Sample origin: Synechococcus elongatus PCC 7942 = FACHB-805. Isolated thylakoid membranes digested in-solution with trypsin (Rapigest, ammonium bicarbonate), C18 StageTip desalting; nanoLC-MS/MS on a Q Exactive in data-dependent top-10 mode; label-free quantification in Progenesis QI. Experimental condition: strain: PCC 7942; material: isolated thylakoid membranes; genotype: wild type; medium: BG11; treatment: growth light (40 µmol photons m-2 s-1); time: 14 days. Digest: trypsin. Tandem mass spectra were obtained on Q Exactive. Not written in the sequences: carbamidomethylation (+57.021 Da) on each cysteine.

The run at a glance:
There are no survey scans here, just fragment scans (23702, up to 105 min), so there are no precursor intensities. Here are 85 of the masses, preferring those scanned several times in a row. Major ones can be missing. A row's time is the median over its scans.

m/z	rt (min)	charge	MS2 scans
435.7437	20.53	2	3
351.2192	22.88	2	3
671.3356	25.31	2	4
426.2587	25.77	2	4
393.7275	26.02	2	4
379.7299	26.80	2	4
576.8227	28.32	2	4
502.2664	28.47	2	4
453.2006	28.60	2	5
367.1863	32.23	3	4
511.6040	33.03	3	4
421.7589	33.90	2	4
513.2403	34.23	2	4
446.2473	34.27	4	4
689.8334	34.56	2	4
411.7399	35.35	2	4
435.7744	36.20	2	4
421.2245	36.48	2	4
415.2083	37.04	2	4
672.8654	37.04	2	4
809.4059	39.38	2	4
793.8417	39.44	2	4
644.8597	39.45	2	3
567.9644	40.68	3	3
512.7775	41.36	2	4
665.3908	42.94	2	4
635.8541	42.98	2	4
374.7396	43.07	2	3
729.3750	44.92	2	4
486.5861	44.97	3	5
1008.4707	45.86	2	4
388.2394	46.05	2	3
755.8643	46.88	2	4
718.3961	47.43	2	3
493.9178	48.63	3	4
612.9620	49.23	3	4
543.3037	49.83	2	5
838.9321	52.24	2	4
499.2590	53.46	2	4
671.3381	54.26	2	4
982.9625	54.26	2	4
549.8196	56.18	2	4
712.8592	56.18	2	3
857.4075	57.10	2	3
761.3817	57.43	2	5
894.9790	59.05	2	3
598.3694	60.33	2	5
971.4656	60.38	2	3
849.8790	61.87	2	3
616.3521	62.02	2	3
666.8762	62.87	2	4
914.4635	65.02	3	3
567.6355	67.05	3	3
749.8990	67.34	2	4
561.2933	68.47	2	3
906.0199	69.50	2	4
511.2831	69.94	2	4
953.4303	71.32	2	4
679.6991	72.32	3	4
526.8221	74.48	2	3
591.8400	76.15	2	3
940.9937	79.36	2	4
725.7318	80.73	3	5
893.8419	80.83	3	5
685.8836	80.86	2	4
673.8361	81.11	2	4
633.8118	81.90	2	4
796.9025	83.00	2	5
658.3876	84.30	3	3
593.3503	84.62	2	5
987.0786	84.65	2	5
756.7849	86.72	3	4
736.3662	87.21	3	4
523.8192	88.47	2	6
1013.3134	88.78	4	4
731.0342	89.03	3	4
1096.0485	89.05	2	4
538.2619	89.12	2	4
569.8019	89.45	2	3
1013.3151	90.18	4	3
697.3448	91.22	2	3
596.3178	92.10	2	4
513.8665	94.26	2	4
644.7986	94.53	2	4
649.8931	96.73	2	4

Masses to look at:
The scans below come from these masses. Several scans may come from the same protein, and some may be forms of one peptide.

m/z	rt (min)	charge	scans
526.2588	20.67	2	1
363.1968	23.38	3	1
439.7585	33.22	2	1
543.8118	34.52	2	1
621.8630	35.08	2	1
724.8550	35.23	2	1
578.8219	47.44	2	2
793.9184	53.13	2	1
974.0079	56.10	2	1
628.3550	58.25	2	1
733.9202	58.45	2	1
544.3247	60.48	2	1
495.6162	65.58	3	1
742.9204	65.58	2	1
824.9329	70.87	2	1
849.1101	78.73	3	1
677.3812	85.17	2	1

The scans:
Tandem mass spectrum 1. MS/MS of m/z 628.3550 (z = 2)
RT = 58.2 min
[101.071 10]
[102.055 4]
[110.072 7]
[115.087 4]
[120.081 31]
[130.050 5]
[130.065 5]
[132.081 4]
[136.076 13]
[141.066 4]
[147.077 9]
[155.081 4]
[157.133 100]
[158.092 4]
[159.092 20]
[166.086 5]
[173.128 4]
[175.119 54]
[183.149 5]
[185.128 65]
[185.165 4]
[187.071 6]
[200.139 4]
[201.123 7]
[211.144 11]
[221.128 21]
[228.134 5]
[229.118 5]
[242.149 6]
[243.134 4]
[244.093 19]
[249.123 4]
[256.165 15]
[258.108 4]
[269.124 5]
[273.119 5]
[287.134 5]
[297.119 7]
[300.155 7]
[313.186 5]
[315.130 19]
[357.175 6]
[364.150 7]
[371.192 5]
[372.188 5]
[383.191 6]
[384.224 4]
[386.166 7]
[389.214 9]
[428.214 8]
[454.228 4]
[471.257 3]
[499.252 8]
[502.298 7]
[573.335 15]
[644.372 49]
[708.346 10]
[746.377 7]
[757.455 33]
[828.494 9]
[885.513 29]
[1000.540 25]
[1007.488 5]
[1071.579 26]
Peak labels: {"y1+ +R": 175.119, "y3+ +VD": 389.214, "y4+ +I": 502.298, "y5+ +A": 573.335, "y6+ +A": 644.372, "y7+ +I": 757.455, "y8+ +A": 828.494, "y9+ +G": 885.513, "y10+ +D": 1000.540, "y11+ +A": 1071.579, "b2+ +AL": 185.128, "b3+ +A": 256.165, "b4+ +D": 371.192, "b5+ +G": 428.214, "b6+ +A": 499.252, "y1-NH3+": 158.092, "y2-NH3+": 273.119, "y3-NH3+": 372.188, "a2+": 157.133, "a6+": 471.257, "int AD": 187.071, "int GAI": 242.149, "int ADG": 244.093, "int LAD": 300.155, "int GAIA": 313.186, "int ADGA": 315.130, "int LADG": 357.175}
Best hit: ALADGAIAAIVDR
Match confidence: 0.99
Close rivals: n/a
Protein: UDP-N-acetylmuramoyl-tripeptide--D-alanyl-D-alanine ligase (murF, Q31M48)

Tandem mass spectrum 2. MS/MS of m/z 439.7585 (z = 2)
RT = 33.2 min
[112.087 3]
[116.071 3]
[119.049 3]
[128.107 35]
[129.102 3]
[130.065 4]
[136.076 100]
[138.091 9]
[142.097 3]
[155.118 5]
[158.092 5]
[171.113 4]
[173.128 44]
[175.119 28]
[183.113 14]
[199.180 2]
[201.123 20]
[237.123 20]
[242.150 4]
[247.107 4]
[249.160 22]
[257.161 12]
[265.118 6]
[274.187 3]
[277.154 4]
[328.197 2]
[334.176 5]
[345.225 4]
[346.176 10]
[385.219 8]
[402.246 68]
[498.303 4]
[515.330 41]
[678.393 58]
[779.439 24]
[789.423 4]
Peak labels: none made
Best hit: no confident match

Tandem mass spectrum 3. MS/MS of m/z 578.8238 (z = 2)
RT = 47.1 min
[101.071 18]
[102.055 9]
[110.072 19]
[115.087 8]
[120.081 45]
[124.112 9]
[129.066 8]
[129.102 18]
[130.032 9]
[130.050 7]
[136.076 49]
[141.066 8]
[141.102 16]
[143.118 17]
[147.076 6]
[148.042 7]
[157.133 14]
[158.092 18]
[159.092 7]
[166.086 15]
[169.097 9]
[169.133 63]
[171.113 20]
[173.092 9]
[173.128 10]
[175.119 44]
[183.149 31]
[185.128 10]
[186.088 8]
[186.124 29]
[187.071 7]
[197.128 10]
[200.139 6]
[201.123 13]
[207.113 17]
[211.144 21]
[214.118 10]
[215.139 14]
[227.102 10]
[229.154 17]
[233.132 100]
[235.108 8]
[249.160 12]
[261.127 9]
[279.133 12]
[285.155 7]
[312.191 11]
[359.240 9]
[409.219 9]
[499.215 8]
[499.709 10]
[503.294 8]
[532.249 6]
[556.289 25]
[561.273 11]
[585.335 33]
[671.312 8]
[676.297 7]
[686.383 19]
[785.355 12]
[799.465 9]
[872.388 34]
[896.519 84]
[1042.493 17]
Peak labels: {"y1+ +R": 175.119, "y3+ +IA": 359.240, "y5+ +PE": 585.335, "y6+ +T": 686.383, "y7+ +L": 799.465, "y8+ +P": 896.519, "b2+ +M[+15.9949]L": 261.127, "y1-NH3+": 158.092, "b2-CH4SO+": 197.128, "a2+": 233.132, "int PLT": 312.191, "immonium E": 102.055}
Best hit: M[+15.9949]LPLTPEIAR
Match confidence: 0.99
Close rivals: n/a
Protein: PDZ/DHR/GLGF (Synpcc7942_1101, Q31P88)

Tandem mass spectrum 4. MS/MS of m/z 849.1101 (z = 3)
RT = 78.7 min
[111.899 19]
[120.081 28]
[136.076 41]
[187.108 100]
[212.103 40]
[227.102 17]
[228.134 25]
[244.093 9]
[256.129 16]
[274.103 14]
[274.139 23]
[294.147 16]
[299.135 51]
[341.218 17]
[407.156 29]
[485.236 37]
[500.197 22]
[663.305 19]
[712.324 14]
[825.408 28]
Peak labels: {"y2+ +PA": 187.108, "y3+ +S": 274.139, "y5+ +PN": 485.236, "b2+ +NP": 212.103, "b7+": 712.324, "b8+ +L": 825.408, "y3-H2O+": 256.129, "int PE": 227.102, "int VQ": 228.134, "int DGA": 244.093, "int TDG": 274.103, "int PNS": 299.135, "int IVQ": 341.218, "int PETDG": 500.197}
Best hit: NPNASIDLPETDGALIVQVLPNSPA
Match confidence: 0.90
Close rivals: n/a
Protein: PDZ/DHR/GLGF (Synpcc7942_1101, Q31P88)

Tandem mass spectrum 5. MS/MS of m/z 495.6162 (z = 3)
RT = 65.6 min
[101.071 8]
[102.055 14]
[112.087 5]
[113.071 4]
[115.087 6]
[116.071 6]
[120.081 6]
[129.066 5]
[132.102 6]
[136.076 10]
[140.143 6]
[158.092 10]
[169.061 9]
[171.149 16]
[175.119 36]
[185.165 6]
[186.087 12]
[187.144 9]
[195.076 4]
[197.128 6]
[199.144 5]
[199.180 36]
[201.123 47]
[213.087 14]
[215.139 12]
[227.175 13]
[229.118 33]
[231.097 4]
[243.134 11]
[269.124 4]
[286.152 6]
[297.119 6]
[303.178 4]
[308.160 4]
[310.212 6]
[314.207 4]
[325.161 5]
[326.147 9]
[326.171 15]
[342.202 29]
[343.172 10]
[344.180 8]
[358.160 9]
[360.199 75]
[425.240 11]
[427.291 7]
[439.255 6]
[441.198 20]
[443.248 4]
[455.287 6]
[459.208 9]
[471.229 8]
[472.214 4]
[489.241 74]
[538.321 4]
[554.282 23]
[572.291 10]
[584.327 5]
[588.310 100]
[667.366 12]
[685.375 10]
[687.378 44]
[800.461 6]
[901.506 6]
Peak labels: {"y1+ +R": 175.119, "y2+ +Q": 303.178, "y3+ +G": 360.199, "y4+ +E": 489.241, "y5+ +V": 588.310, "y6+ +V": 687.378, "y7+ +L": 800.461, "y8+ +T": 901.506, "b2+ +LI": 227.175, "b3+ +D": 342.202, "b4+ +L": 455.287, "b5+ +E": 584.327, "b6+ +T": 685.375, "y1-NH3+": 158.092, "y2-NH3+": 286.152, "y3-NH3+": 343.172, "y4-H2O+": 471.229, "y4-NH3+": 472.214, "b6-H2O+": 667.366, "a2+": 199.180, "a3+": 314.207, "a4+": 427.291, "int VV-CO": 171.149, "int GQ": 186.087, "int TL-CO": 187.144, "int TL-H2O": 197.128, "int VV": 199.144, "int ID-CO": 201.123, "int ET-H2O": 213.087, "int TL": 215.139, "int ID": 229.118, "int ET": 231.097, "int LE": 243.134, "int LET-H2O": 326.171, "int LET": 344.180, "int DLE": 358.160, "int ETLV": 443.248, "int DLET": 459.208, "immonium Q": 101.071, "immonium E": 102.055, "immonium R-NH3": 112.087}
Best hit: LIDLETLVVEGQR
Match confidence: 0.99
Close rivals: n/a
Protein: UDP-N-acetylmuramoyl-tripeptide--D-alanyl-D-alanine ligase (murF, Q31M48)

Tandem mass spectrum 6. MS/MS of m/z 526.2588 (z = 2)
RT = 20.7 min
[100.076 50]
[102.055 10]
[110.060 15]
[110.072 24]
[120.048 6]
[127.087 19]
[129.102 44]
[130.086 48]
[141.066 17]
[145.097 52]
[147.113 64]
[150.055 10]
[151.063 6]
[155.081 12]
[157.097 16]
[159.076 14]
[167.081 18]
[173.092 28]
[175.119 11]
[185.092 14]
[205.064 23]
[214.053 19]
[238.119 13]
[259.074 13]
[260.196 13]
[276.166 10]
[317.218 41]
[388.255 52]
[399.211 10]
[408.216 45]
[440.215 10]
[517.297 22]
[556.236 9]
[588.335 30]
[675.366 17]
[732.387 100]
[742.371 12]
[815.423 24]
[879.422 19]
Peak labels: none made
Best hit: unassigned

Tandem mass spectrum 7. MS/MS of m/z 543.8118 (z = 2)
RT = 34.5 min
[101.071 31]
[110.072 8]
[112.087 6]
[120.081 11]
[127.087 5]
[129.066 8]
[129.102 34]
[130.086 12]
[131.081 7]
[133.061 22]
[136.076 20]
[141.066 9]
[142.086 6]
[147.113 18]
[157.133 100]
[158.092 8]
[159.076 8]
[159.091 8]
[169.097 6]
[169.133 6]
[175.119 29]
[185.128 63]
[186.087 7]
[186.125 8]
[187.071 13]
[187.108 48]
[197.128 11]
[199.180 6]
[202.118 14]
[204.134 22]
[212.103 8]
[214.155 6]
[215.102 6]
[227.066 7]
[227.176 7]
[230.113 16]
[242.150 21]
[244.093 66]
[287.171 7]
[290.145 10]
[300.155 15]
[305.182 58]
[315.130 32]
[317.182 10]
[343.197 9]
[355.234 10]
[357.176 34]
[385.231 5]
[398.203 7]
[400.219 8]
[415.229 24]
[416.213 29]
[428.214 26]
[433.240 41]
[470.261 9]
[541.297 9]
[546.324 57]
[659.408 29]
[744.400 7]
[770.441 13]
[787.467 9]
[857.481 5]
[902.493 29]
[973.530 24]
Peak labels: {"y1+ +K": 147.113, "y2+ +G": 204.134, "y3+ +T": 305.182, "y4+ +Q": 433.240, "y5+ +I": 546.324, "y6+ +I": 659.408, "y7+ +Q": 787.467, "y8+ +D": 902.493, "y9+ +A": 973.530, "b2+ +IA": 185.128, "b3+ +D": 300.155, "b4+ +Q": 428.214, "b5+ +I": 541.297, "y1-H2O+": 129.102, "y1-NH3+": 130.086, "y2-H2O+": 186.125, "y2-NH3+": 187.108, "y3-H2O+": 287.171, "y4-H2O+": 415.229, "y4-NH3+": 416.213, "y7-NH3+": 770.441, "y7-H2O++": 385.231, "a2+": 157.133, "a4+": 400.219, "int TG-CO": 131.081, "int TG-H2O": 141.066, "int TG": 159.076, "int AD": 187.071, "int II-CO": 199.180, "int QT-CO": 202.118, "int QT-H2O": 212.103, "int QI-CO": 214.155, "int II": 227.176, "int QT": 230.113, "int QI": 242.150, "int DQ": 244.093, "int ADQ": 315.130, "int IQT": 343.197, "int QII": 355.234, "int DQI": 357.176, "int DQII": 470.261, "immonium Q": 101.071}
Best hit: IADQIIQTGK
Match confidence: 0.99
Close rivals: n/a
Protein: PDZ/DHR/GLGF (Synpcc7942_1101, Q31P88)

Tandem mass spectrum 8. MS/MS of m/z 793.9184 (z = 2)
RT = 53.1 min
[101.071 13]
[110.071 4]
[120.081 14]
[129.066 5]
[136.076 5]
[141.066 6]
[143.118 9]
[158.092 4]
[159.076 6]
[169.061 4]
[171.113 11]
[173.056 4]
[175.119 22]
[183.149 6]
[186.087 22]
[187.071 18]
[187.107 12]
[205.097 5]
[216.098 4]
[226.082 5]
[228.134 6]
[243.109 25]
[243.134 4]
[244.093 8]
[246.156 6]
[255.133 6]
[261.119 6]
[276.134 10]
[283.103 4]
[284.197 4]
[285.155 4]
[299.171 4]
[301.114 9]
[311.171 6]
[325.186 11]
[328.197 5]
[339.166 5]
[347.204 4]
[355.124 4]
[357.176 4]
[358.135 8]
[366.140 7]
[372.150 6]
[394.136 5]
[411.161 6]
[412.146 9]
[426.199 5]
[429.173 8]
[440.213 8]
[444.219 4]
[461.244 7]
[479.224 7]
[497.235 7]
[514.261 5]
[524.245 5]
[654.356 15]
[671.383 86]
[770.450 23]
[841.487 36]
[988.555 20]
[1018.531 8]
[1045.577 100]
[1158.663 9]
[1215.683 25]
Peak labels: {"y1+ +R": 175.119, "y2+ +A": 246.156, "y3+ +T": 347.204, "y4+ +N": 461.244, "y6+ +PI": 671.383, "y7+ +V": 770.450, "y8+ +A": 841.487, "y9+ +F": 988.555, "y10+ +G": 1045.577, "y11+ +I": 1158.663, "y12+ +G": 1215.683, "b2+ +AD": 187.071, "b3+ +G": 244.093, "b4+ +Q": 372.150, "b5+ +G": 429.173, "y1-NH3+": 158.092, "y4-NH3+": 444.219, "y6-NH3+": 654.356, "b2-H2O+": 169.061, "b3-H2O+": 226.082, "b4-NH3+": 355.124, "b5-H2O+": 411.161, "b5-NH3+": 412.146, "b6-H2O+": 524.245, "a2+": 159.076, "a3+": 216.098, "int GI-CO": 143.118, "int GI": 171.113, "int DG": 173.056, "int GQ": 186.087, "int GF": 205.097, "int IN": 228.134, "int GQG": 243.109, "int GFA": 276.134, "int QGI": 299.171, "int DGQ": 301.114, "int PIN": 325.186, "int DGQG": 358.135, "immonium Q": 101.071, "immonium F": 120.081}
Best hit: ADGQGIGFAVPINTAR
Match confidence: 0.99
Close rivals: n/a
Protein: PDZ/DHR/GLGF (Synpcc7942_1101, Q31P88)

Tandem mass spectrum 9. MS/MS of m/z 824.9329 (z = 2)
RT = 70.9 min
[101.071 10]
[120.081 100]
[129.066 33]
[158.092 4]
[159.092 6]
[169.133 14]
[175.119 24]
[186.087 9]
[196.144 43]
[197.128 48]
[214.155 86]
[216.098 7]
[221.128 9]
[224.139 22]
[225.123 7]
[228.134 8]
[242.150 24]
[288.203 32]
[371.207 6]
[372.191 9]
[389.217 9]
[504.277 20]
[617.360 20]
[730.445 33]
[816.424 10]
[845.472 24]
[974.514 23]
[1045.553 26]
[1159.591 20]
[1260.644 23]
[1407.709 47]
Peak labels: {"y1+ +R": 175.119, "y2+ +L": 288.203, "y4+ +SE": 504.277, "y5+ +L": 617.360, "y6+ +L": 730.445, "y7+ +D": 845.472, "y8+ +E": 974.514, "y9+ +A": 1045.553, "y10+ +N": 1159.591, "y11+ +T": 1260.644, "y12+ +F": 1407.709, "b2+ +QI": 242.150, "b3+ +F": 389.217, "y1-NH3+": 158.092, "b2-H2O+": 224.139, "b2-NH3+": 225.123, "b3-H2O+": 371.207, "b3-NH3+": 372.191, "a1+": 101.071, "a2+": 214.155, "precursor-NH3++": 816.424, "int NA": 186.087, "int TN": 216.098, "immonium F": 120.081}
Best hit: QIFTNAEDLLSELR
Match confidence: 0.99
Close rivals: n/a
Protein: UDP-N-acetylmuramoyl-tripeptide--D-alanyl-D-alanine ligase (murF, Q31M48)

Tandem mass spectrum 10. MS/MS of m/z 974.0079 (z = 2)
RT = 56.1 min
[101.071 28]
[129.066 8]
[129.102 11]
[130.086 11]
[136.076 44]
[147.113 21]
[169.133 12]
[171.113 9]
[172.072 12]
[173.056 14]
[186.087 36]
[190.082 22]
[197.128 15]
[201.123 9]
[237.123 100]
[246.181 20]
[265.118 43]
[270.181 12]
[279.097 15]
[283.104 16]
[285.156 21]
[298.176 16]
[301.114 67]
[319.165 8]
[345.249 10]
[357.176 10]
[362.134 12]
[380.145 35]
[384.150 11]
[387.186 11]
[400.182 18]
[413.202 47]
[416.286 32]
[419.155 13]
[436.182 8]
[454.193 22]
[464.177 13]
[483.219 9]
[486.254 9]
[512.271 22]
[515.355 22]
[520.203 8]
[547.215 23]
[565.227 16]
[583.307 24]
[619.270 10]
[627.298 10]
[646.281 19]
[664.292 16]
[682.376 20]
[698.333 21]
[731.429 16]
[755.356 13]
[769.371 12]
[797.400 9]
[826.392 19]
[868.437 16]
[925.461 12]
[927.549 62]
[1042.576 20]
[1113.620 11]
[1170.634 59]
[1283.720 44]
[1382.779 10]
Peak labels: {"y1+ +K": 147.113, "y2+ +V": 246.181, "y3+ +V": 345.249, "y4+ +A": 416.286, "y5+ +V": 515.355, "y7+ +TD": 731.429, "y9+ +PV": 927.549, "y10+ +D": 1042.576, "y11+ +A": 1113.620, "y12+ +G": 1170.634, "y13+ +L": 1283.720, "y14+ +V": 1382.779, "b2+ +TY": 265.118, "b3+ +D": 380.145, "b5+ +GQ": 565.227, "b6+ +V": 664.292, "y1-H2O+": 129.102, "y1-NH3+": 130.086, "b3-H2O+": 362.134, "b4-H2O+": 419.155, "b5-H2O+": 547.215, "b6-H2O+": 646.281, "a2+": 237.123, "int GA": 129.066, "int PV-CO": 169.133, "int LG": 171.113, "int DG": 173.056, "int GQ": 186.087, "int PV": 197.128, "int VT": 201.123, "int VLG": 270.181, "int YD": 279.097, "int GQV": 285.156, "int PVT": 298.176, "int DGQ": 301.114, "int LGAD": 357.176, "int TDVA": 387.186, "int DGQV": 400.182, "int DPVT": 413.202, "int YDGQ": 464.177, "int PVTDV": 512.271, "int PVTDVA": 583.307, "immonium Q": 101.071, "immonium Y": 136.076}
Best hit: TYDGQVLGADPVTDVAVVK
Match confidence: 0.99
Close rivals: n/a
Protein: PDZ/DHR/GLGF (Synpcc7942_1101, Q31P88)

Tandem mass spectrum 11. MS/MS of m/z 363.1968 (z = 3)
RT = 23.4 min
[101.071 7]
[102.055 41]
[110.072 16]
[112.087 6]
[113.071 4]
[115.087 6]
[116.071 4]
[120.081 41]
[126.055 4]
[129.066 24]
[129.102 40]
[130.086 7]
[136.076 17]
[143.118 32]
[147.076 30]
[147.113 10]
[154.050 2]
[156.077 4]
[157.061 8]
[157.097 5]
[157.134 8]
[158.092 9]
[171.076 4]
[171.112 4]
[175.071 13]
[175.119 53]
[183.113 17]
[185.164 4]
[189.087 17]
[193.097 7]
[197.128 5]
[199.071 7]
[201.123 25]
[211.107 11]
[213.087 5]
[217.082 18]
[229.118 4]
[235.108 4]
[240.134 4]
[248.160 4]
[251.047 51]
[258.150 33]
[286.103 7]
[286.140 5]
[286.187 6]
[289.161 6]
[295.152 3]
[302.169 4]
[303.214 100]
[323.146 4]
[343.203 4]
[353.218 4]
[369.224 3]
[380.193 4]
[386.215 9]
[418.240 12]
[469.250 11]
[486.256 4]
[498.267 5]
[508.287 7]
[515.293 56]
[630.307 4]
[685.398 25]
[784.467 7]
Peak labels: {"y1+ +R": 175.119, "y2+ +K": 303.214, "y3+ +D": 418.240, "y4+ +P": 515.293, "y4++": 258.150, "y6+ +GI": 685.398, "y6++": 343.203, "y7+ +V": 784.467, "b2+ +SS": 175.071, "y1-NH3+": 158.092, "y2-NH3+": 286.187, "y4-NH3+": 498.267, "b2-H2O+": 157.061, "b3-H2O+": 286.103, "a2+": 147.076, "int VG-CO": 129.102, "int GI-CO": 143.118, "int VG": 157.097, "int GI": 171.112, "int SE-CO": 189.087, "int SE-H2O": 199.071, "int EV-CO": 201.123, "int EV-H2O": 211.107, "int PD": 213.087, "int SE": 217.082, "int EV": 229.118, "int EVG": 286.140, "immonium E": 102.055, "immonium R-NH3": 112.087}
Best hit: SSEVGIPDKR
Match confidence: 0.99
Close rivals: n/a
Protein: PDZ/DHR/GLGF (Synpcc7942_1101, Q31P88)

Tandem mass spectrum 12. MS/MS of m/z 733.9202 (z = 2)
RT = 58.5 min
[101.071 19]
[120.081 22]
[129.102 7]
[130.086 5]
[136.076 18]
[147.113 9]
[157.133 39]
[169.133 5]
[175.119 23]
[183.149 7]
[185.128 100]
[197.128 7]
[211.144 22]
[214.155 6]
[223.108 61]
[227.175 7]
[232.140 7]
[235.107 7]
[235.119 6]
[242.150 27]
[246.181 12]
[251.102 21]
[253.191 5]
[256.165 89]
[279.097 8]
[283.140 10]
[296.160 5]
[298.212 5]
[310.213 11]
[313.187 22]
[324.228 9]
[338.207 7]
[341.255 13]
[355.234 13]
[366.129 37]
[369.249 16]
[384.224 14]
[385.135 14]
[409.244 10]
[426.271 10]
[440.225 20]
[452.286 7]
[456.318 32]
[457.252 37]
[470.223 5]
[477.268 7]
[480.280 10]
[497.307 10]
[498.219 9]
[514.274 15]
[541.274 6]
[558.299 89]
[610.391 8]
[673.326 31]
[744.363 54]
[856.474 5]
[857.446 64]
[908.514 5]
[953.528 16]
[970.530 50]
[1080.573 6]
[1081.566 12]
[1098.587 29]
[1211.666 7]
Peak labels: {"y1+ +R": 175.119, "y4+ +PGQ": 457.252, "y5+ +T": 558.299, "y6+ +D": 673.326, "y7+ +A": 744.363, "y8+ +L": 857.446, "y9+ +L": 970.530, "y10+ +Q": 1098.587, "y11+ +L": 1211.666, "b2+ +LA": 185.128, "b3+ +A": 256.165, "b4+ +L": 369.249, "b5+ +Q": 497.307, "b6+ +L": 610.391, "y4-NH3+": 440.225, "y5-NH3+": 541.274, "y10-H2O+": 1080.573, "y10-NH3+": 1081.566, "b5-NH3+": 480.280, "a2+": 157.133, "a4+": 341.255, "int LQ-CO": 214.155, "int LL": 227.175, "int LQ": 242.150, "int PGQ": 283.140, "int LLA": 298.212, "int ALQ": 313.187, "int LQL": 355.234, "int AALQ": 384.224, "int ALQL": 426.271, "immonium Q": 101.071}
Best hit: LAALQLLADTPGQR
Match confidence: 0.99
Close rivals: n/a
Protein: UDP-N-acetylmuramoyl-tripeptide--D-alanyl-D-alanine ligase (murF, Q31M48)

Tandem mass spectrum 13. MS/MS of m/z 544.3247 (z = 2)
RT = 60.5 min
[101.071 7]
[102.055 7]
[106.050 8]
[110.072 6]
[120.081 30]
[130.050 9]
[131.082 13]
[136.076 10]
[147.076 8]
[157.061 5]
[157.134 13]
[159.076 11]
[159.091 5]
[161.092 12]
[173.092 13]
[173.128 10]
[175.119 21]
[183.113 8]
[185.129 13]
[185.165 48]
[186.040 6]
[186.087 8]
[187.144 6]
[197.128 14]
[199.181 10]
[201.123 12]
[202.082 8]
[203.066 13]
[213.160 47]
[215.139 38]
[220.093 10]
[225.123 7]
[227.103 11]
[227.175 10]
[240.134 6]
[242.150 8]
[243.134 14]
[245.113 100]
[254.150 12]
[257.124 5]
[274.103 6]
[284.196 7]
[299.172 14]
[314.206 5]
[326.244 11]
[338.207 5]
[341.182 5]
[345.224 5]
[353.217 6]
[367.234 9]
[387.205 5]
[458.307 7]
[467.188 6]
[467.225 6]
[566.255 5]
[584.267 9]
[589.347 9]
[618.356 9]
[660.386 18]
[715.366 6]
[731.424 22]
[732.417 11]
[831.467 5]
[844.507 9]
Peak labels: {"y1+ +R": 175.119, "y3+ +AV": 345.224, "y4+ +L": 458.307, "y5+ +M": 589.347, "y6+ +A": 660.386, "y7+ +A": 731.424, "y8+ +I": 844.507, "b2+ +EL": 243.134, "b2-H2O+": 225.123, "b3-H2O+": 338.207, "a1+": 102.055, "a2+": 215.139, "int LAV": 284.196, "int IAAM": 387.205}
Best hit: ELIAAMLAVR selected as M+1
Match confidence: 0.99
Close rivals: n/a
Protein: UDP-N-acetylmuramoyl-tripeptide--D-alanyl-D-alanine ligase (murF, Q31M48)

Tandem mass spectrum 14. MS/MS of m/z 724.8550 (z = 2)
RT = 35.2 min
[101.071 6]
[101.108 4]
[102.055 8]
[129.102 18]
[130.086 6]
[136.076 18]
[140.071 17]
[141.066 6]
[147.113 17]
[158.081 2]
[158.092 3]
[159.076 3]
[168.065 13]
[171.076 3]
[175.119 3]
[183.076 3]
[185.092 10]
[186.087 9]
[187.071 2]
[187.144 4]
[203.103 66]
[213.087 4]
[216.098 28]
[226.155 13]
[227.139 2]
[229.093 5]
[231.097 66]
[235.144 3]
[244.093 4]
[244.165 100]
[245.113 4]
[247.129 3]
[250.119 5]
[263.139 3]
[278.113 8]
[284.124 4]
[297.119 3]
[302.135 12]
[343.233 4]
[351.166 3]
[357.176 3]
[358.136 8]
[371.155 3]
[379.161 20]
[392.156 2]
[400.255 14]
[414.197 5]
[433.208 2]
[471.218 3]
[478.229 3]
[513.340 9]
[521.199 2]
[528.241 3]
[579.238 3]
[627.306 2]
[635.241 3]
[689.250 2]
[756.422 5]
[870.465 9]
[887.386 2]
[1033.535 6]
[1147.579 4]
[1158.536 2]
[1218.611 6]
Peak labels: {"y1+ +K": 147.113, "y2+ +P": 244.165, "y3+ +V": 343.233, "y4+ +G": 400.255, "y5+ +I": 513.340, "y7+ +NE": 756.422, "y8+ +N": 870.465, "y9+ +Y": 1033.535, "y10+ +N": 1147.579, "y11+ +A": 1218.611, "b2+ +TE": 231.097, "b3+ +A": 302.135, "b5+ +NY": 579.238, "y1-H2O+": 129.102, "y1-NH3+": 130.086, "y2-H2O+": 226.155, "y2-NH3+": 227.139, "b2-H2O+": 213.087, "b3-H2O+": 284.124, "a2+": 203.103, "int AN-CO": 158.092, "int AN": 186.087, "int NE-CO": 216.098, "int NN": 229.093, "int NE": 244.093, "int NY-CO": 250.119, "int NY": 278.113, "int NEI": 357.176, "int NNE": 358.136, "int NYN": 392.156, "int NEIG": 414.197, "int NNEI": 471.218, "int YNNE": 521.199, "immonium K": 101.108, "immonium E": 102.055, "immonium Y": 136.076}
Best hit: TEANYNNEIGVPK
Match confidence: 0.99
Close rivals: n/a
Protein: UDP-N-acetylmuramoyl-tripeptide--D-alanyl-D-alanine ligase (murF, Q31M48)

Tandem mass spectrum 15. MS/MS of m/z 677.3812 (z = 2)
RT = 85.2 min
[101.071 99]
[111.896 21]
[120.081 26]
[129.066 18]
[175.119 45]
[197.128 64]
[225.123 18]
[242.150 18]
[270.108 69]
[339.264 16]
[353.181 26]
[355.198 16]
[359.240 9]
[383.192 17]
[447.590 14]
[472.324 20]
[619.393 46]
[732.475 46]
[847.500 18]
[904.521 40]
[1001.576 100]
Peak labels: {"y1+ +R": 175.119, "y3+ +AL": 359.240, "y4+ +L": 472.324, "y5+ +F": 619.393, "y6+ +I": 732.475, "y7+ +D": 847.500, "y8+ +G": 904.521, "y9+ +P": 1001.576, "b2+ +[-17.0265]-QI": 225.123, "b3+ +Q": 353.181, "a2+": 197.128, "int IQ": 242.150, "int PGD": 270.108, "int PGDI": 383.192, "immonium Q": 101.071, "immonium F": 120.081}
Best hit: [-17.0265]-QIQPGDIFLALR
Match confidence: 0.99
Close rivals: n/a
Protein: UDP-N-acetylmuramoyl-tripeptide--D-alanyl-D-alanine ligase (murF, Q31M48)

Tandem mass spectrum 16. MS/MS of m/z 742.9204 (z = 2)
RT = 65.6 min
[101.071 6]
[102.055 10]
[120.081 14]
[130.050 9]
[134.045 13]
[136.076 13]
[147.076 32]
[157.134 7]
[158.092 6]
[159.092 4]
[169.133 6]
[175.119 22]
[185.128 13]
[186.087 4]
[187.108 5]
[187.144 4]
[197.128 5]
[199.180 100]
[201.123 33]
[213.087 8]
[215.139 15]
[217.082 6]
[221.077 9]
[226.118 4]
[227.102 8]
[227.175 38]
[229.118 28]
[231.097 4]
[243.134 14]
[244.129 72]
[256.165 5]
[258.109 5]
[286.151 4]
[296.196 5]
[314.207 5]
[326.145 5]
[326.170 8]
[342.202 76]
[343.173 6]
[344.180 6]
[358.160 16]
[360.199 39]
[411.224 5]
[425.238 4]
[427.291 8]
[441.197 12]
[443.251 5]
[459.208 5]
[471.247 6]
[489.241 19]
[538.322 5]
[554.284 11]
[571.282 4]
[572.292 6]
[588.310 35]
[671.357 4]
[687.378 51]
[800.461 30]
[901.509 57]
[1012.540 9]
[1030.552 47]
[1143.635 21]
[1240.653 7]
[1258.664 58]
The same neutral mass as scan 5, in a different charge state and at about the same time. Recurring here: that scan's b3+, y1+, y3+, y4+, y5+, y6+, y7+ and y8+.
Peak labels: {"y1+ +R": 175.119, "y3+ +GQ": 360.199, "y4+ +E": 489.241, "y5+ +V": 588.310, "y6+ +V": 687.378, "y7+ +L": 800.461, "y8+ +T": 901.509, "y9+ +E": 1030.552, "y10+ +L": 1143.635, "y11+ +D": 1258.664, "b2+ +LI": 227.175, "b3+ +D": 342.202, "y1-NH3+": 158.092, "y2-NH3+": 286.151, "y3-NH3+": 343.173, "y5-NH3+": 571.282, "y9-H2O+": 1012.540, "y11-H2O+": 1240.653, "a2+": 199.180, "a3+": 314.207, "int GQ": 186.087, "int TL-CO": 187.144, "int TL-H2O": 197.128, "int ID-CO": 201.123, "int ET-H2O": 213.087, "int TL": 215.139, "int ID": 229.118, "int ET": 231.097, "int LE": 243.134, "int LET-H2O": 326.170, "int LET": 344.180, "int DLE": 358.160, "int ETLV": 443.251, "int DLET": 459.208, "int IDLE": 471.247, "immonium Q": 101.071, "immonium E": 102.055}
Best hit: LIDLETLVVEGQR
Match confidence: 0.99
Close rivals: n/a
Protein: UDP-N-acetylmuramoyl-tripeptide--D-alanyl-D-alanine ligase (murF, Q31M48)

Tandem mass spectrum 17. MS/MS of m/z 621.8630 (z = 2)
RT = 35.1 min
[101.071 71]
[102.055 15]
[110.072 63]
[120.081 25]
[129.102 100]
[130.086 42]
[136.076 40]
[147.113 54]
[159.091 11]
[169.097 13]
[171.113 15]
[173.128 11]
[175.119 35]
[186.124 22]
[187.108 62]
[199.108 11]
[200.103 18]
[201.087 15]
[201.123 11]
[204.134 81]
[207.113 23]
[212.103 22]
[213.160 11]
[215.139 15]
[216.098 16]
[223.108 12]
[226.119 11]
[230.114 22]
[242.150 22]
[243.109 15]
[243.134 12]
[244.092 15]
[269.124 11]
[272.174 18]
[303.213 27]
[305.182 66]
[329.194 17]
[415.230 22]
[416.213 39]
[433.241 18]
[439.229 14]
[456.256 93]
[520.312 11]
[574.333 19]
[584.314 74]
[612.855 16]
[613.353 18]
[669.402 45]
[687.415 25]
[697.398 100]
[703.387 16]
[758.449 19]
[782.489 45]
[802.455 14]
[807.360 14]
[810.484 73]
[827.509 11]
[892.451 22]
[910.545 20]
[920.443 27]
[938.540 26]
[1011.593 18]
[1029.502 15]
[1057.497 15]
Relative to scan 7, this peptide measures about 156.10 Da heavier. Recurring here: scan 7's y1+, y2+, y3+ and y4+. Moved by the same mass: that scan's b3+ to 456.256 (b4+ here), b4+ to 584.314 (b5+ here), b5+ to 697.398 (b6+ here).
Peak labels: {"y1+ +K": 147.113, "y2+ +G": 204.134, "y3+ +T": 305.182, "y4+ +Q": 433.241, "b4+": 456.256, "b5+ +Q": 584.314, "b6+ +I": 697.398, "b7+ +I": 810.484, "b8+ +Q": 938.540, "y1-H2O+": 129.102, "y1-NH3+": 130.086, "y2-H2O+": 186.124, "y2-NH3+": 187.108, "y4-H2O+": 415.230, "y4-NH3+": 416.213, "b4-NH3+": 439.229, "a6+": 669.402, "a7+": 782.489, "a8+": 910.545, "precursor-H2O++": 612.855, "precursor-NH3++": 613.353, "int QT-H2O": 212.103, "int DQ-CO": 216.098, "int QT": 230.114, "int QI": 242.150, "int DQ": 244.092, "immonium Q": 101.071}
Best hit: RIADQIIQTGK
Match confidence: 0.99
Close rivals: n/a
Protein: PDZ/DHR/GLGF (Synpcc7942_1101, Q31P88)

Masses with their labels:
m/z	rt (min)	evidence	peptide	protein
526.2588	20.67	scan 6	unknown	-
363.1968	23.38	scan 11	SSEVGIPDKR	PDZ/DHR/GLGF (Q31P88)
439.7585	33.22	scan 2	unknown	-
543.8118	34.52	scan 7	IADQIIQTGK	PDZ/DHR/GLGF (Q31P88)
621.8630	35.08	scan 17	RIADQIIQTGK	PDZ/DHR/GLGF (Q31P88)
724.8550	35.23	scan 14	TEANYNNEIGVPK	murF
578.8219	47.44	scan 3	M[+15.9949]LPLTPEIAR	PDZ/DHR/GLGF (Q31P88)
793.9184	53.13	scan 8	ADGQGIGFAVPINTAR	PDZ/DHR/GLGF (Q31P88)
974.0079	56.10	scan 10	TYDGQVLGADPVTDVAVVK	PDZ/DHR/GLGF (Q31P88)
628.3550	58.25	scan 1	ALADGAIAAIVDR	murF
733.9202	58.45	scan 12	LAALQLLADTPGQR	murF
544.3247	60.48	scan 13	ELIAAMLAVR selected as M+1	murF
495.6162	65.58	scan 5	LIDLETLVVEGQR	murF
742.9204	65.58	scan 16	LIDLETLVVEGQR	murF
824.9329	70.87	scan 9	QIFTNAEDLLSELR	murF
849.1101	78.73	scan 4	NPNASIDLPETDGALIVQVLPNSPA	PDZ/DHR/GLGF (Q31P88)
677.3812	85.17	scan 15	[-17.0265]-QIQPGDIFLALR	murF

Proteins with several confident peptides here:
- Scans 1, 5, 9, 12, 13, 14, 15 and 16: 7 peptides of UDP-N-acetylmuramoyl-tripeptide--D-alanyl-D-alanine ligase (murF, Q31M48). These scans cover residues 38-49, 62-74, 126-135, 141-153, 261-273, 340-353 and 409-422 of its 455 residues.
- Scans 3, 4, 7, 8, 10, 11 and 17: 7 peptides of PDZ/DHR/GLGF (Synpcc7942_1101, Q31P88). These scans cover residues 138-156, 204-213, 248-274, 284-293 and 298-322 of its 385 residues.